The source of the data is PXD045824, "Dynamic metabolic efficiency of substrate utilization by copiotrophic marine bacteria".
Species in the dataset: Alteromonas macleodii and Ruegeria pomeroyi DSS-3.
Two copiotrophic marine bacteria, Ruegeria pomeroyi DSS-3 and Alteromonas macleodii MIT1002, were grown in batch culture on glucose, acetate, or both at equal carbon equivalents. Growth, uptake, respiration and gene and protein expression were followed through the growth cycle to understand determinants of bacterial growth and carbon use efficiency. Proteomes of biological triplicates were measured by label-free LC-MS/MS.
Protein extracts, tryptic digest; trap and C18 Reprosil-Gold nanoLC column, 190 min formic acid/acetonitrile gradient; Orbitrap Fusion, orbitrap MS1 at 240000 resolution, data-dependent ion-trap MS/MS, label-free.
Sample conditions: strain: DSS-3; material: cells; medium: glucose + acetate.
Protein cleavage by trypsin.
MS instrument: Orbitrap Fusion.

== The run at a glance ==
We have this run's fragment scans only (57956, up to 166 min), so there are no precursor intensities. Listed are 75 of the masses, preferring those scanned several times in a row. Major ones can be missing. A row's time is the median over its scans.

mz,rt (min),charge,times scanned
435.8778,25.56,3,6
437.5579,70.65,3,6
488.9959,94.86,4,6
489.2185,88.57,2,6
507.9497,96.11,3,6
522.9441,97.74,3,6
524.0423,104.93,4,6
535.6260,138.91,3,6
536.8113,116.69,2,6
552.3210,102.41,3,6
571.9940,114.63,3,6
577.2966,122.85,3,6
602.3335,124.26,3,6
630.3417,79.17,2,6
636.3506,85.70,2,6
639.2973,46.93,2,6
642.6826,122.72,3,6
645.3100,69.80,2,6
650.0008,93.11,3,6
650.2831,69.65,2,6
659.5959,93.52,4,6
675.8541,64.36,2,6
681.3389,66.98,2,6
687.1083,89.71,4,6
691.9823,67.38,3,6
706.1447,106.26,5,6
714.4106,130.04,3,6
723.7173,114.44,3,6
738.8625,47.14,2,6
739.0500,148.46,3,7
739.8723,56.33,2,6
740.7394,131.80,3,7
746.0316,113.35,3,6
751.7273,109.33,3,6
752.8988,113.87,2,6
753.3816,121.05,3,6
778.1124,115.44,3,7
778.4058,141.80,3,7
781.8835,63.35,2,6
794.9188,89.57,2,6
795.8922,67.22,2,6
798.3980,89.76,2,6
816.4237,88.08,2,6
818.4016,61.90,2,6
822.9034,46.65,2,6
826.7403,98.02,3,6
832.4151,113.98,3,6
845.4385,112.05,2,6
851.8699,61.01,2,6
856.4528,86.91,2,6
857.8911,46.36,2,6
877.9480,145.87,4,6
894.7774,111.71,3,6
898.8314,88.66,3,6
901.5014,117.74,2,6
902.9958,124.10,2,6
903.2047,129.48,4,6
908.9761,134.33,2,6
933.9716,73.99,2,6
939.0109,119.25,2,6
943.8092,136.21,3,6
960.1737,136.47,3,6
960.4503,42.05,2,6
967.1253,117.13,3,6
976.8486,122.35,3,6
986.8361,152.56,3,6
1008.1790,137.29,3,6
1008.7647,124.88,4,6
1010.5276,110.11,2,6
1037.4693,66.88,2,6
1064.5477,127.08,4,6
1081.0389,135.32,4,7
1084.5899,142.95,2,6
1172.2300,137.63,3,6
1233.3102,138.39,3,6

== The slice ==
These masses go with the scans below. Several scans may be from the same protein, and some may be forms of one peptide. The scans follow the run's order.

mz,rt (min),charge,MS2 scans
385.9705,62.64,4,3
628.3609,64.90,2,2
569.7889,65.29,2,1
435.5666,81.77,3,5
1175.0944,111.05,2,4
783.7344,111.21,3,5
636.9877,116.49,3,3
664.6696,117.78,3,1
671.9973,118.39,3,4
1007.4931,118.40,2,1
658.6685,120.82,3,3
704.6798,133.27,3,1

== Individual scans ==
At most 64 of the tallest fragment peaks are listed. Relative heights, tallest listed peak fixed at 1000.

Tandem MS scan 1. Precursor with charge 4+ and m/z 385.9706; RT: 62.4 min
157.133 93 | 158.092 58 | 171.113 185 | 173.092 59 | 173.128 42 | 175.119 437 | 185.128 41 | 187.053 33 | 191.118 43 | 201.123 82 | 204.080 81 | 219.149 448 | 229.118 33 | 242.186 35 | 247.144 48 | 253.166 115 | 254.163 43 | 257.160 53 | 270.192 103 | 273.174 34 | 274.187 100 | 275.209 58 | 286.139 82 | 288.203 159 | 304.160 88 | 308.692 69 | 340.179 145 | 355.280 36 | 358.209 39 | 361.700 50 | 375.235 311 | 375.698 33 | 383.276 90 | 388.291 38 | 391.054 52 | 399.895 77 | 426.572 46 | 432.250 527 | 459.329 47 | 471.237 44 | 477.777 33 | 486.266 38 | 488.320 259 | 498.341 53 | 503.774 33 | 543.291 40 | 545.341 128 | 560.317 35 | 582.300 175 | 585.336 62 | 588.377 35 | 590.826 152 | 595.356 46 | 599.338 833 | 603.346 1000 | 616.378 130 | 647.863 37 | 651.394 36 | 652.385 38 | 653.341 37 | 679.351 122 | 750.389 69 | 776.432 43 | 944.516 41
Candidate peptides:
1. FVPPRVNDALKER - firm, 99%
Source protein: Phosphopantetheine adenylyltransferase (coaD, Q5LRC9)
Identified fragments:
mz,ion
175.119,y1
304.160,y2
545.341,y4
273.174,y4^2
616.378,y5
308.692,y5^2
944.516,y8
599.338,y10^2
399.895,y10^3
647.863,y11^2
247.144,b2
158.092,y1-NH3
590.826,y10-NH3^2
219.149,a2
157.133,int. AL-CO
185.128,int. AL
242.186,int. LK
254.163,int. PR
582.300,int. PRVND
679.351,int. PPRVND

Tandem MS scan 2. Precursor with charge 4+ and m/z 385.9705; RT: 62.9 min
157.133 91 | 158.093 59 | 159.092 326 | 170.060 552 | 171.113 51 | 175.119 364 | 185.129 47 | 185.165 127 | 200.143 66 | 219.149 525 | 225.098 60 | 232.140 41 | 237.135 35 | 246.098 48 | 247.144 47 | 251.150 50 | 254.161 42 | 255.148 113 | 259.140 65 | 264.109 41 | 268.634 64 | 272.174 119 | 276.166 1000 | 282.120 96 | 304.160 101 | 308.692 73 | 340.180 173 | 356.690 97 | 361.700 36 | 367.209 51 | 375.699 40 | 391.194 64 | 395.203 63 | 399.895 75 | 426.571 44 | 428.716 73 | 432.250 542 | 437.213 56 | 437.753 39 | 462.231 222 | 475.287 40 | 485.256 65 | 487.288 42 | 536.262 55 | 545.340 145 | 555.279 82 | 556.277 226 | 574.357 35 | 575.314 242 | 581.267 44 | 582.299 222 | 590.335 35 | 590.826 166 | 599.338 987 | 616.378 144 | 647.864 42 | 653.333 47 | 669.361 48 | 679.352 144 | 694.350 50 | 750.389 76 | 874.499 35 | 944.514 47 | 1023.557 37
Same precursor as scan 1. Shared peaks include scan 1's y2, y4, y5, y5^2, y8, y10^2, y10^3 and y11^2.
Candidate peptides:
1. FVPPRVNDALKER - firm, 99%
Source protein: Phosphopantetheine adenylyltransferase (coaD, Q5LRC9)
Identified fragments:
mz,ion
175.119,y1
304.160,y2
545.340,y4
616.378,y5
308.692,y5^2
944.514,y8
599.338,y10^2
399.895,y10^3
647.864,y11^2
247.144,b2
158.093,y1-NH3
590.335,y10-H2O^2
590.826,y10-NH3^2
219.149,a2
582.299,int. PRVND
653.333,int. PRVNDA
679.352,int. PPRVND

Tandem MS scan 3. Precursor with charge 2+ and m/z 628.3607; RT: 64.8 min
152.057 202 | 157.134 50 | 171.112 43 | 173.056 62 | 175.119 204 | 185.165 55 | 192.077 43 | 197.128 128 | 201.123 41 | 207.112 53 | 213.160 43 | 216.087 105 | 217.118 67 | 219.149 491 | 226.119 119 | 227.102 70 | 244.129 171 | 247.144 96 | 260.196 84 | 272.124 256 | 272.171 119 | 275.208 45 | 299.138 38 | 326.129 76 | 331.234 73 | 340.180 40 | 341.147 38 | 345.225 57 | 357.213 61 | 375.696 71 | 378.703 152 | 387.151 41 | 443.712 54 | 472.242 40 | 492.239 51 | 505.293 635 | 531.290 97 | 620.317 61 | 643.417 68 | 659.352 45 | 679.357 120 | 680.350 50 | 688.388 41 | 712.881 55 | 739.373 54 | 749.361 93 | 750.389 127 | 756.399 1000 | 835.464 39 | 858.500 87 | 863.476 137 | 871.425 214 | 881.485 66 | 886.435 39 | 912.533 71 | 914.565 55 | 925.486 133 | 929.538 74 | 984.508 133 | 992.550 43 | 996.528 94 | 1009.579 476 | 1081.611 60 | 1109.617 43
Relative to scan 2, this peptide measures about 285.15 Da lighter. Recurring here: that scan's b2. Moved by the same mass, divided by the ion's charge: scan 2's y4 to 260.196 (y2 here), y5 to 331.234 (y3 here), y11^2 to 505.293 (y9^2 here).
Candidate peptides:
1. FVPPRVNDALK - good, 95%
Source protein: Phosphopantetheine adenylyltransferase (coaD, Q5LRC9)
Identified fragments:
mz,ion
260.196,y2
331.234,y3
912.533,y8
1009.579,y9
505.293,y9^2
247.144,b2
925.486,b8
996.528,b9
1109.617,b10
992.550,y9-NH3
219.149,a2
1081.611,a10

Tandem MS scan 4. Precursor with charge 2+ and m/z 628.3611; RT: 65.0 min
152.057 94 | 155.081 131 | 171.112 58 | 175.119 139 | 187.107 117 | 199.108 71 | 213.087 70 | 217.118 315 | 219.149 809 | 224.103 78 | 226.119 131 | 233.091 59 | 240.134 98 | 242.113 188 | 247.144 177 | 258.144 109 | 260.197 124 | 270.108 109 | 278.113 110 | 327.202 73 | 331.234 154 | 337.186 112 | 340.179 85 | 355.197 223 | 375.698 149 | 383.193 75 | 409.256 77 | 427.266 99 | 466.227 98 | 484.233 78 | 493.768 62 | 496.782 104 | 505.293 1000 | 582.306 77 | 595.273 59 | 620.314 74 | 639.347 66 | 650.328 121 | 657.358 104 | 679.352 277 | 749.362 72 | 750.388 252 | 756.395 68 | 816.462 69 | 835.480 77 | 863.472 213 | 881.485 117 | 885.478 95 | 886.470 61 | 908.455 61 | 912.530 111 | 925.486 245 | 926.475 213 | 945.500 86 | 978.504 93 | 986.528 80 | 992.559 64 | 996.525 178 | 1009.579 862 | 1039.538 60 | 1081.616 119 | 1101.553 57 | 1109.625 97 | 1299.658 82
Same precursor as scan 3 and at about the same time. Shared peaks include that scan's b2, b8, b9, y2, y3, y8, y9 and y9^2.
Candidate peptides:
1. FVPPRVNDALK - firm, 99%
Source protein: Phosphopantetheine adenylyltransferase (coaD, Q5LRC9)
Identified fragments:
mz,ion
260.197,y2
331.234,y3
912.530,y8
1009.579,y9
505.293,y9^2
247.144,b2
925.486,b8
996.525,b9
992.559,y9-NH3
496.782,y9-NH3^2
908.455,b8-NH3
219.149,a2
679.352,int. PPRVND

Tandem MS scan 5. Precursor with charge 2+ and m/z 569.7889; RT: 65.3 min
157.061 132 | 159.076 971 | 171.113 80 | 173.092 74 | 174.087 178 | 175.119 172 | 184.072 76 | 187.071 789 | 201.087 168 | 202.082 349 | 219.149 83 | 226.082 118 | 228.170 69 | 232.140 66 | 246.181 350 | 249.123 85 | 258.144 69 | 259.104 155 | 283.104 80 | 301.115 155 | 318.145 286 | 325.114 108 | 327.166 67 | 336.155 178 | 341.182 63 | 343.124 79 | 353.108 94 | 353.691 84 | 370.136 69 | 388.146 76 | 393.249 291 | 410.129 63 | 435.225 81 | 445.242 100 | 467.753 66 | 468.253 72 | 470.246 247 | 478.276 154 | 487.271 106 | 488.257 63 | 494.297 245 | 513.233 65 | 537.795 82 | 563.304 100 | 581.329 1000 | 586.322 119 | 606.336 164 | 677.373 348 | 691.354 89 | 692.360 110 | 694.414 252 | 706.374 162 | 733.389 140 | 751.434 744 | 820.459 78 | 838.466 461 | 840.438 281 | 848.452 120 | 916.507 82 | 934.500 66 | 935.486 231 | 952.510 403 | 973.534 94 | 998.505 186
Candidate peptides:
1. GENSGISTFVK - firm, 99%
Source protein: Methyltransferase FkbM domain-containing protein (SPO1725, Q5LSP0)
Identified fragments:
mz,ion
246.181,y2
393.249,y3
494.297,y4
581.329,y5
694.414,y6
751.434,y7
838.466,y8
952.510,y9
187.071,b2
301.115,b3
388.146,b4
228.170,y2-H2O
820.459,y8-H2O
934.500,y9-H2O
935.486,y9-NH3
467.753,y9-H2O^2
283.104,b3-H2O
370.136,b4-H2O
159.076,a2
171.113,int. GI
174.087,int. NS-CO
184.072,int. NS-H2O
202.082,int. NS
249.123,int. TF
258.144,int. SGI
259.104,int. NSG
318.145,int. STF-H2O
336.155,int. STF
435.225,int. STFV
468.253,y9-H2O^2 iso1

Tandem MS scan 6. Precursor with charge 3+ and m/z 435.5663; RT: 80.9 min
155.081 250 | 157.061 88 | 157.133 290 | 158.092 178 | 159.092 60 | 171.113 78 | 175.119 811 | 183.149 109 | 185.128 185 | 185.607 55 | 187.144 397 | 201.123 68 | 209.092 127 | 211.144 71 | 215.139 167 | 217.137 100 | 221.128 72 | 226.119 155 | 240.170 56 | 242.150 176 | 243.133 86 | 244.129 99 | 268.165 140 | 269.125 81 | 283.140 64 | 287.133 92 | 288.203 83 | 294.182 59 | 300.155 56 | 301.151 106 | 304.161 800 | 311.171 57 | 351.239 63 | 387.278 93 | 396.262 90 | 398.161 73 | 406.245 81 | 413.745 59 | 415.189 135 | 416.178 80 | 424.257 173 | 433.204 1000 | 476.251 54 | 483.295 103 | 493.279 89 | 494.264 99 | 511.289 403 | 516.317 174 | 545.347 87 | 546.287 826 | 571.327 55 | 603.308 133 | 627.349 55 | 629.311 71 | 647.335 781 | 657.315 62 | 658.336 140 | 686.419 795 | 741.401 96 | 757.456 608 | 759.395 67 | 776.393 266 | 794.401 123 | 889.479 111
Candidate peptides:
1. DKGPLFTLEER - firm, 99%
Source protein: Phosphopantetheine adenylyltransferase (coaD, Q5LRC9)
Identified fragments:
mz,ion
175.119,y1
304.161,y2
433.204,y3
546.287,y4
647.335,y5
794.401,y6
244.129,b2
301.151,b3
511.289,b5
158.092,y1-NH3
287.133,y2-NH3
415.189,y3-H2O
416.178,y3-NH3
776.393,y6-H2O
889.479,y7-H2O
226.119,b2-H2O
283.140,b3-H2O
493.279,b5-H2O
494.264,b5-NH3
483.295,a5
155.081,int. GP
183.149,int. PL-CO
187.144,int. TL-CO
211.144,int. PL
215.139,int. TL
243.133,int. LE
268.165,int. GPL
396.262,int. KGPL
Probably mixed in: IAGLEVLR (2+, m/z 435.77): b2 185.128, b3 242.150, y2 288.203, y4 516.317, y6 686.419, y7 757.456

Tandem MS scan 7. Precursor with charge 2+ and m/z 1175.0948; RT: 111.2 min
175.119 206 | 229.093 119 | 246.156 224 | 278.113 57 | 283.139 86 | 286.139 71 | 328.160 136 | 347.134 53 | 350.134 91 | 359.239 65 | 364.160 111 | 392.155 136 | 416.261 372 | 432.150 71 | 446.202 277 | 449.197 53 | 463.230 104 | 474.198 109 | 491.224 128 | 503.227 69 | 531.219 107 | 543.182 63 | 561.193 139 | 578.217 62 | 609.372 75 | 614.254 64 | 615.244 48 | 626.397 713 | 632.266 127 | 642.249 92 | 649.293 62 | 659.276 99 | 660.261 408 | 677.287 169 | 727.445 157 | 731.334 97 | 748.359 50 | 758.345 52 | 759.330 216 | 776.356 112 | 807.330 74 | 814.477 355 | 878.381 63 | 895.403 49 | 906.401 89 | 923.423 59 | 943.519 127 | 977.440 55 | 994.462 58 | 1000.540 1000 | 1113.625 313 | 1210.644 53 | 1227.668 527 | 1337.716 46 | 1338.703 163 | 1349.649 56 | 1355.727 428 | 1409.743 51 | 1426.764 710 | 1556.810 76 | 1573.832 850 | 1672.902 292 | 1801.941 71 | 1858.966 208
Candidate peptides:
1. VGGNYGEVFAQNIGESTPIGLAR - firm, 99%
Source protein: Glutamate/glutamine/aspartate/asparagine ABC transporter, periplasmic substrate-binding protein (SPO0519, Q5LW24)
Identified fragments:
mz,ion
175.119,y1
246.156,y2
359.239,y3
416.261,y4
626.397,y6
727.445,y7
814.477,y8
943.519,y9
1000.540,y10
1113.625,y11
1227.668,y12
1355.727,y13
1426.764,y14
1573.832,y15
1672.902,y16
1801.941,y17
1858.966,y18
328.160,b4
491.224,b5
677.287,b7
776.356,b8
923.423,b9
994.462,b10
1349.649,b13
609.372,y6-NH3
1210.644,y12-NH3
1337.716,y13-H2O
1338.703,y13-NH3
1409.743,y14-NH3
1556.810,y15-NH3
474.198,b5-NH3
531.219,b6-NH3
659.276,b7-H2O
660.261,b7-NH3
758.345,b8-H2O
759.330,b8-NH3
906.401,b9-NH3
977.440,b10-NH3
463.230,a5
649.293,a7
748.359,a8
229.093,int. GGN
278.113,int. NY
286.139,int. GEV
350.134,int. YGE
392.155,int. GGNY

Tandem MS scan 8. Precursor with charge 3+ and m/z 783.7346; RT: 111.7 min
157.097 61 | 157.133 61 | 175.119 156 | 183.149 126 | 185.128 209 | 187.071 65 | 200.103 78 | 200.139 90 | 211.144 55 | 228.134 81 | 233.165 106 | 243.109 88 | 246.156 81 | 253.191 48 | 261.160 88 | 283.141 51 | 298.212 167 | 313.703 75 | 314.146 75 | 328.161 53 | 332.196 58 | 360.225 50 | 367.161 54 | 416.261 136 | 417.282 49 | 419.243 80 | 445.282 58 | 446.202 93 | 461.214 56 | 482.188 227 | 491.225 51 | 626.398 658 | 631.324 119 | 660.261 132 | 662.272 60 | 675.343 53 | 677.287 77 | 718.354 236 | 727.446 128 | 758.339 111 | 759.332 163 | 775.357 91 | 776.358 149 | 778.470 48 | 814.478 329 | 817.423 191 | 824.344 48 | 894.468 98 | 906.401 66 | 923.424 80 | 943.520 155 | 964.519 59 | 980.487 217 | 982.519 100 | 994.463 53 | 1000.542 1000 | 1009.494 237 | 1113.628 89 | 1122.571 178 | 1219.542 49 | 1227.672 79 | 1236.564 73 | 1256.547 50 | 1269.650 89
The same neutral mass as scan 7, at another charge. Shared peaks include scan 7's y4, y6, y7, y8, y9, y10, y11 and y12.
Candidate peptides:
1. VGGNYGEVFAQNIGESTPIGLAR - firm, 99%
Source protein: Glutamate/glutamine/aspartate/asparagine ABC transporter, periplasmic substrate-binding protein (SPO0519, Q5LW24)
Identified fragments:
mz,ion
175.119,y1
246.156,y2
416.261,y4
626.398,y6
313.703,y6^2
727.446,y7
814.478,y8
943.520,y9
1000.542,y10
1113.628,y11
1227.672,y12
157.097,b2
328.161,b4
491.225,b5
677.287,b7
776.358,b8
923.424,b9
994.463,b10
1236.564,b12
660.261,b7-NH3
758.339,b8-H2O
759.332,b8-NH3
906.401,b9-NH3
1219.542,b12-NH3
157.133,int. LA-CO
183.149,int. PI-CO
185.128,int. LA
187.071,int. GE
200.103,int. AQ
200.139,int. NI-CO
211.144,int. PI
228.134,int. NI
243.109,int. QN
314.146,int. AQN
461.214,int. FAQN
Probably mixed in: SPEANYLPGPDDIYVSPDMIR (3+, m/z 783.70): y3 419.243, y5 631.324, y6 718.354, b7 775.357, y7 817.423, y8 980.487, b12 1256.547

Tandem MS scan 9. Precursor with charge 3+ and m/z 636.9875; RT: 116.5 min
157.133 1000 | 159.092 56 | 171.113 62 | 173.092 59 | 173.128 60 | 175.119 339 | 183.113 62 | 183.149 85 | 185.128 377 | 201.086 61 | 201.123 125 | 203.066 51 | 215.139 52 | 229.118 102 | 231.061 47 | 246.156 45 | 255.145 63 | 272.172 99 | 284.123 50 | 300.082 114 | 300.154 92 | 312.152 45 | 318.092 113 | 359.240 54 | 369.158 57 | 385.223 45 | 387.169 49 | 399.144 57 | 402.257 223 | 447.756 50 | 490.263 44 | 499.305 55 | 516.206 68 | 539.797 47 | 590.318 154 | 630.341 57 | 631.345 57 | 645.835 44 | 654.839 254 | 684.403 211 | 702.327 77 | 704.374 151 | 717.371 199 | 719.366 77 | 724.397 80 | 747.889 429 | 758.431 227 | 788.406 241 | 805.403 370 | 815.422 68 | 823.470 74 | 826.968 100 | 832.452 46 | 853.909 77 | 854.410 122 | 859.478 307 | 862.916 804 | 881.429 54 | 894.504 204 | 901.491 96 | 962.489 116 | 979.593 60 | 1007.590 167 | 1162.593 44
Candidate peptides:
1. ALDDSVETVFLMADARR - firm, 99%
Source protein: Phosphopantetheine adenylyltransferase (coaD, Q5LRC9)
Identified fragments:
mz,ion
175.119,y1
402.257,y3
719.366,y6
832.452,y7
490.263,y8^2
539.797,y9^2
590.318,y10^2
654.839,y11^2
704.374,y12^2
747.889,y13^2
805.403,y14^2
862.916,y15^2
185.128,b2
300.154,b3
815.422,y7-NH3
962.489,y8-NH3
1162.593,y10-NH3
645.835,y11-H2O^2
853.909,y15-H2O^2
854.410,y15-NH3^2
157.133,a2
173.128,int. TV-CO
183.113,int. TV-H2O
201.123,int. TV
203.066,int. DS
229.118,int. LD
231.061,int. DD
300.082,int. DDS-H2O
318.092,int. DDS
Probably mixed in: VLRPEEVALLASMNIPR (3+, m/z 636.70): y2 272.172, y5 630.341, y6 717.371, b6 724.397, y7 788.406, b7 823.470, b8 894.504, y8 901.491, b9 1007.590

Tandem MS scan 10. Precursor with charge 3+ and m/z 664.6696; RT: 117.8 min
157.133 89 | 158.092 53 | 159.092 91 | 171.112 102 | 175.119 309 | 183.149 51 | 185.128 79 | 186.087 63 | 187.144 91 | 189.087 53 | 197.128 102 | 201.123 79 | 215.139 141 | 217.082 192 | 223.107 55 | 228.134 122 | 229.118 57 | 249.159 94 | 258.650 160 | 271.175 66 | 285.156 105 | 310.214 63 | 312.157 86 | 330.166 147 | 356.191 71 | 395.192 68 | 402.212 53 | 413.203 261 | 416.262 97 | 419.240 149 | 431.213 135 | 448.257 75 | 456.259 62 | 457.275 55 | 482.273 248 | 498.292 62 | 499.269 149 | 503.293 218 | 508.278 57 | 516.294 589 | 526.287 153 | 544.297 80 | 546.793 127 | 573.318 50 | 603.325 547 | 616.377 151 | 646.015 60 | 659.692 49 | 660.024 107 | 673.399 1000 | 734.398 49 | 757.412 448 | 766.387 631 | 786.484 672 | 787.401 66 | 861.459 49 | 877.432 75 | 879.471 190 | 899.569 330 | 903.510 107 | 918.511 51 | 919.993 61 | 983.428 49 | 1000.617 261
Candidate peptides:
1. GLNAQWTDGGLLYSPPFR - firm, 99%
Source protein: Glutamate/glutamine/aspartate/asparagine ABC transporter, periplasmic substrate-binding protein (SPO0519, Q5LW24)
Identified fragments:
mz,ion
175.119,y1
419.240,y3
516.294,y4
258.650,y4^2
603.325,y5
766.387,y6
879.471,y7
171.112,b2
285.156,b3
356.191,b4
158.092,y1-NH3
402.212,y3-NH3
499.269,y4-NH3
861.459,y7-H2O
983.428,b10-NH3
228.134,int. GGL
159.092,imm(W)

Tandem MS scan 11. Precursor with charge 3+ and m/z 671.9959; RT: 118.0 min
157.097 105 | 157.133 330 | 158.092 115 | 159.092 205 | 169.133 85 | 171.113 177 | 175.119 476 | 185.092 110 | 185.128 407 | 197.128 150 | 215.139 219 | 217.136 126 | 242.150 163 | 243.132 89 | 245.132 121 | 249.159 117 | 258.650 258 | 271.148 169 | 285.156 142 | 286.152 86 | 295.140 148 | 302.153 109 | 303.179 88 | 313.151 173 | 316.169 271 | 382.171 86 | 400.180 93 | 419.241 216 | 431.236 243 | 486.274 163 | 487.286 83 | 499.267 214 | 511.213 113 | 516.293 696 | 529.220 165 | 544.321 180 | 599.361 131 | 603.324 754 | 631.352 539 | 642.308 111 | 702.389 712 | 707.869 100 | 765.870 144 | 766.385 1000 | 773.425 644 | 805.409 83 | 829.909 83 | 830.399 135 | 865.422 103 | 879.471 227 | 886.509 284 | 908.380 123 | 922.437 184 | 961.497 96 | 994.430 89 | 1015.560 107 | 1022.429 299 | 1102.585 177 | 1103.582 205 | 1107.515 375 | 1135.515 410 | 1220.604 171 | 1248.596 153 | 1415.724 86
Against scan 10, the neutral mass is about 21.98 Da heavier. Shared peaks include that scan's b3, y1, y3, y4, y4^2, y5, y6 and y7.
Candidate peptides:
1. GLNAQWTDGGLLYSPPFR + a sodium ion in place of a proton (+21.982 Da) (site open) - good, 90%
Source protein: Glutamate/glutamine/aspartate/asparagine ABC transporter, periplasmic substrate-binding protein (SPO0519, Q5LW24)
Identified fragments:
mz,ion
175.119,y1
419.241,y3
516.293,y4
258.650,y4^2
603.324,y5
766.385,y6
879.471,y7
765.870,y13^2
865.422,y15^2
922.437,y16^2
171.113,b2
285.156,b3
908.380,b8
1022.429,b10
1135.515,b11
1248.596,b12
158.092,y1-NH3
499.267,y4-NH3
431.236,y7-H2O^2
994.430,a10
1107.515,a11
1220.604,a12
157.097,int. SP-CO
185.092,int. SP
159.092,imm(W)

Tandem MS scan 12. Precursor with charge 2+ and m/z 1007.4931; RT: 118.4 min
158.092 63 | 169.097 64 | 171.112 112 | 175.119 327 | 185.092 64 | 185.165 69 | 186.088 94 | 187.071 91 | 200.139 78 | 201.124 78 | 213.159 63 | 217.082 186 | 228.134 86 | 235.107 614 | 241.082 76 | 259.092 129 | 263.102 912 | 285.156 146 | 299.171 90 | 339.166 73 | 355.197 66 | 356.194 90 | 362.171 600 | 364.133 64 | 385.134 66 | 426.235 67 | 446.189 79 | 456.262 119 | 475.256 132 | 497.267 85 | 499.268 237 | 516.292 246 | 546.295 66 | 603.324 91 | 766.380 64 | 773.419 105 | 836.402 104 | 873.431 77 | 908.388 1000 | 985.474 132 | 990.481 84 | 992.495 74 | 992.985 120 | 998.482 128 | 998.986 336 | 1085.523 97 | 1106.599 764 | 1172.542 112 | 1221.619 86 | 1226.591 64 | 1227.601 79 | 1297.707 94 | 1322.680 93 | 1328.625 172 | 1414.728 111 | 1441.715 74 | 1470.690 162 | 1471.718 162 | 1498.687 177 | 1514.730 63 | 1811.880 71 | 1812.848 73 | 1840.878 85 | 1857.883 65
Same neutral mass and time as scan 11, whose b2, b3, b8, y4, y5 and y6 are here too. So this is probably the same peptide, though this scan can't settle it alone.
Candidate peptides: none found

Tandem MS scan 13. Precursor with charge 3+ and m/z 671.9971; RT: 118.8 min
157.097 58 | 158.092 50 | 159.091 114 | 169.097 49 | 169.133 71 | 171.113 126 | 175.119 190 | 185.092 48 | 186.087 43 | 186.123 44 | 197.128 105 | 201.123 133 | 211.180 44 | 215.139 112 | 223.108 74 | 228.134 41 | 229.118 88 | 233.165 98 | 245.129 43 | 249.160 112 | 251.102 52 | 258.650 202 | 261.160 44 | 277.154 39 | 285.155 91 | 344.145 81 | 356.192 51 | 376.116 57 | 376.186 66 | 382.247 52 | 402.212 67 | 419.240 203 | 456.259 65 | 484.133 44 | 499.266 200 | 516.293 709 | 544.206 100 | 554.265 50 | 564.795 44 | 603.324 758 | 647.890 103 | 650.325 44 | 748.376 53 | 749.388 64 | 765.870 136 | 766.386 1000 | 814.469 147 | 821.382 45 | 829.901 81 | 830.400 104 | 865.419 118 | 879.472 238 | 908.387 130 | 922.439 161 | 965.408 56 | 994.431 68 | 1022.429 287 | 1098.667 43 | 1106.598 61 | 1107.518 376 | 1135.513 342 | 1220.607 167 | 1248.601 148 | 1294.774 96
The same precursor as scan 11. Shared peaks include scan 11's y4, y4^2, y5, y6, y7, y13^2, y15^2 and y16^2.
Candidate peptides:
1. GLNAQWTDGGLLYSPPFR with a sodium ion in place of a proton (+21.982 Da) (unlocalised) - good, 90%
Source protein: Glutamate/glutamine/aspartate/asparagine ABC transporter, periplasmic substrate-binding protein (SPO0519, Q5LW24)
Identified fragments:
mz,ion
175.119,y1
419.240,y3
516.293,y4
258.650,y4^2
603.324,y5
766.386,y6
879.472,y7
1106.598,y10
765.870,y13^2
829.901,y14^2
865.419,y15^2
922.439,y16^2
171.113,b2
285.155,b3
356.192,b4
908.387,b8
965.408,b9
1022.429,b10
1135.513,b11
1248.601,b12
158.092,y1-NH3
402.212,y3-NH3
499.266,y4-NH3
748.376,y6-H2O
821.382,y14-NH3^2
994.431,a10
1107.518,a11
1220.607,a12
157.097,int. SP-CO
185.092,int. SP
186.087,int. NA
223.108,int. YS-CO
228.134,int. LN
245.129,int. PF
249.160,int. LY-CO
251.102,int. YS
277.154,int. LY
159.091,imm(W)
830.400,y14^2 iso1

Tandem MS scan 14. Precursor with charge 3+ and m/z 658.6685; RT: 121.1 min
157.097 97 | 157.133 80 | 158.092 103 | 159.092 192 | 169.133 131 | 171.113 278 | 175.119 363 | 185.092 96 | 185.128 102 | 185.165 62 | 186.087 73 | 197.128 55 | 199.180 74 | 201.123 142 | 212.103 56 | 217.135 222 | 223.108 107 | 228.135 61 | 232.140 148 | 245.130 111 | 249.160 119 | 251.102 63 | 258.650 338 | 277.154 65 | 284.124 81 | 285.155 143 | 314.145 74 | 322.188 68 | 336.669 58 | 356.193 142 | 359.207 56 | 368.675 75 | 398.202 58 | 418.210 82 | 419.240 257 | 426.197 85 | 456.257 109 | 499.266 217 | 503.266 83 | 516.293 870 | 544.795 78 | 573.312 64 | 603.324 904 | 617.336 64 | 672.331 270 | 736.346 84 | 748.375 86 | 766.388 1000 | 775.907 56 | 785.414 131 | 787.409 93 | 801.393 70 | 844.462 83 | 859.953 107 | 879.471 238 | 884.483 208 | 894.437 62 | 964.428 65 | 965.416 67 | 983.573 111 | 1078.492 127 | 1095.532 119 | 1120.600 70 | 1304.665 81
Compared with scan 10, the neutral mass is about 18.00 Da lighter. The peaks in common include scan 10's b4, y1, y3, y4, y4^2, y5, y6 and y7.
Candidate peptides:
1. GLNAQWTD(-18.01)GGLLYSPPFR - tentative, 55%
2. GLNAQWT(-18.01)DGGLLYSPPFR - speculative, 30%
The peaks do not settle the modification site.
Source protein: Glutamate/glutamine/aspartate/asparagine ABC transporter, periplasmic substrate-binding protein (SPO0519, Q5LW24)
Identified fragments for the leading candidate:
mz,ion
175.119,y1
322.188,y2
419.240,y3
516.293,y4
258.650,y4^2
603.324,y5
766.388,y6
879.471,y7
1304.665,y12
171.113,b2
285.155,b3
356.193,b4
1095.532,b11
158.092,y1-NH3
499.266,y4-NH3
748.375,y6-H2O
544.795,y10-H2O^2
801.393,y14-NH3^2
964.428,b10-H2O
965.416,b10-NH3
1078.492,b11-NH3
157.097,int. SP-CO
185.092,int. SP
186.087,int. NA
217.135,int. PF-CO
223.108,int. YS-CO
228.135,int. LN
245.130,int. PF
249.160,int. LY-CO
251.102,int. YS
277.154,int. LY
314.145,int. NAQ
159.092,imm(W)

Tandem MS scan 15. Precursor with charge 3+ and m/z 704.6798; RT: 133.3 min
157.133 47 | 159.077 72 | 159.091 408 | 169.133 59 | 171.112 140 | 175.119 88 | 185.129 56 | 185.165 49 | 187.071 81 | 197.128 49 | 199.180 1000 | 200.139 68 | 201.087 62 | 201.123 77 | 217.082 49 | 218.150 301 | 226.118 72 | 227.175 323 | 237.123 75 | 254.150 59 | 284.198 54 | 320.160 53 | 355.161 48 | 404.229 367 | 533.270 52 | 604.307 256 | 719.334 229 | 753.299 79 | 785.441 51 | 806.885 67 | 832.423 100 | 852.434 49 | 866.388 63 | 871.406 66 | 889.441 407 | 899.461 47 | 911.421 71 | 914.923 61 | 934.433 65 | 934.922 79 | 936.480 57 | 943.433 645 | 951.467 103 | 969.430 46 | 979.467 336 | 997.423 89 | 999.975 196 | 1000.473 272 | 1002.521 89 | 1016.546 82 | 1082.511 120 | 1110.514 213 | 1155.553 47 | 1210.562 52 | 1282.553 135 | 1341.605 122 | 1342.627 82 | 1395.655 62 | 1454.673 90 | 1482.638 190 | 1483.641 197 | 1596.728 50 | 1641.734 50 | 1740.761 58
Candidate peptides:
1. ILGSEGTLGEMLGLDAEWAK with a sodium ion in place of a proton (+21.982 Da); the site is not settled - good, 90%
Source protein: Glutamate/glutamine/aspartate/asparagine ABC transporter, periplasmic substrate-binding protein (SPO0519, Q5LW24)
Identified fragments:
mz,ion
218.150,y2
404.229,y3
533.270,y4
604.307,y5
719.334,y6
832.423,y7
889.441,y8
1002.521,y9
1341.605,y12
806.885,y15^2
871.406,y16^2
914.923,y17^2
943.433,y18^2
999.975,y19^2
227.175,b2
284.198,b3
979.467,b10
1110.514,b11
200.139,y2-H2O
201.123,y2-NH3
934.433,y18-H2O^2
934.922,y18-NH3^2
199.180,a2
1082.511,a11
159.077,int. GT
171.112,int. LG
187.071,int. EG
201.087,int. AE
217.082,int. SE
159.091,imm(W)
1000.473,y19^2 iso1

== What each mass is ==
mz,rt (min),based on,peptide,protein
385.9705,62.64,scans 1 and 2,FVPPRVNDALKER,coaD
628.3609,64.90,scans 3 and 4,FVPPRVNDALK,coaD
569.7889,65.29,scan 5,GENSGISTFVK,Methyltransferase FkbM domain-containing protein (Q5LSP0)
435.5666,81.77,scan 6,DKGPLFTLEER,coaD
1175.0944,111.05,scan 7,VGGNYGEVFAQNIGESTPIGLAR,"Glutamate/glutamine/aspartate/asparagine ABC transporter, periplasmic substrate-binding protein (Q5LW24)"
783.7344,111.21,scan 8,VGGNYGEVFAQNIGESTPIGLAR,"Glutamate/glutamine/aspartate/asparagine ABC transporter, periplasmic substrate-binding protein (Q5LW24)"
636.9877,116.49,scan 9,ALDDSVETVFLMADARR,coaD
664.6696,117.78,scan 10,GLNAQWTDGGLLYSPPFR,"Glutamate/glutamine/aspartate/asparagine ABC transporter, periplasmic substrate-binding protein (Q5LW24)"
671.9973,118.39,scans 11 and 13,"GLNAQWTDGGLLYSPPFR, carrying a sodium ion in place of a proton (+21.982 Da) at an undetermined site","Glutamate/glutamine/aspartate/asparagine ABC transporter, periplasmic substrate-binding protein (Q5LW24)"
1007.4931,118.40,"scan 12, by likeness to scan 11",GLNAQWTDGGLLYSPPFR with a sodium ion in place of a proton (+21.982 Da); the site is not settled,"Glutamate/glutamine/aspartate/asparagine ABC transporter, periplasmic substrate-binding protein (Q5LW24)"
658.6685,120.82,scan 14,GLNAQWTD(-18.01)GGLLYSPPFR (site uncertain),"Glutamate/glutamine/aspartate/asparagine ABC transporter, periplasmic substrate-binding protein (Q5LW24)"
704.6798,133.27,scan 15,"ILGSEGTLGEMLGLDAEWAK plus a sodium ion in place of a proton (+21.982 Da), site not determined","Glutamate/glutamine/aspartate/asparagine ABC transporter, periplasmic substrate-binding protein (Q5LW24)"

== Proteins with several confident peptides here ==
- Scans 1, 2, 3, 4, 6 and 9: 4 peptides of Phosphopantetheine adenylyltransferase (coaD, Q5LRC9). These scans cover residues 40-50, 112-128 and 149-161 of its 165 residues.
- Scans 7, 8, 10, 11, 13, 14 and 15: 3 peptides of Glutamate/glutamine/aspartate/asparagine ABC transporter, periplasmic substrate-binding protein (SPO0519, Q5LW24). These scans cover residues 316-335 and 340-380 of its 380 residues.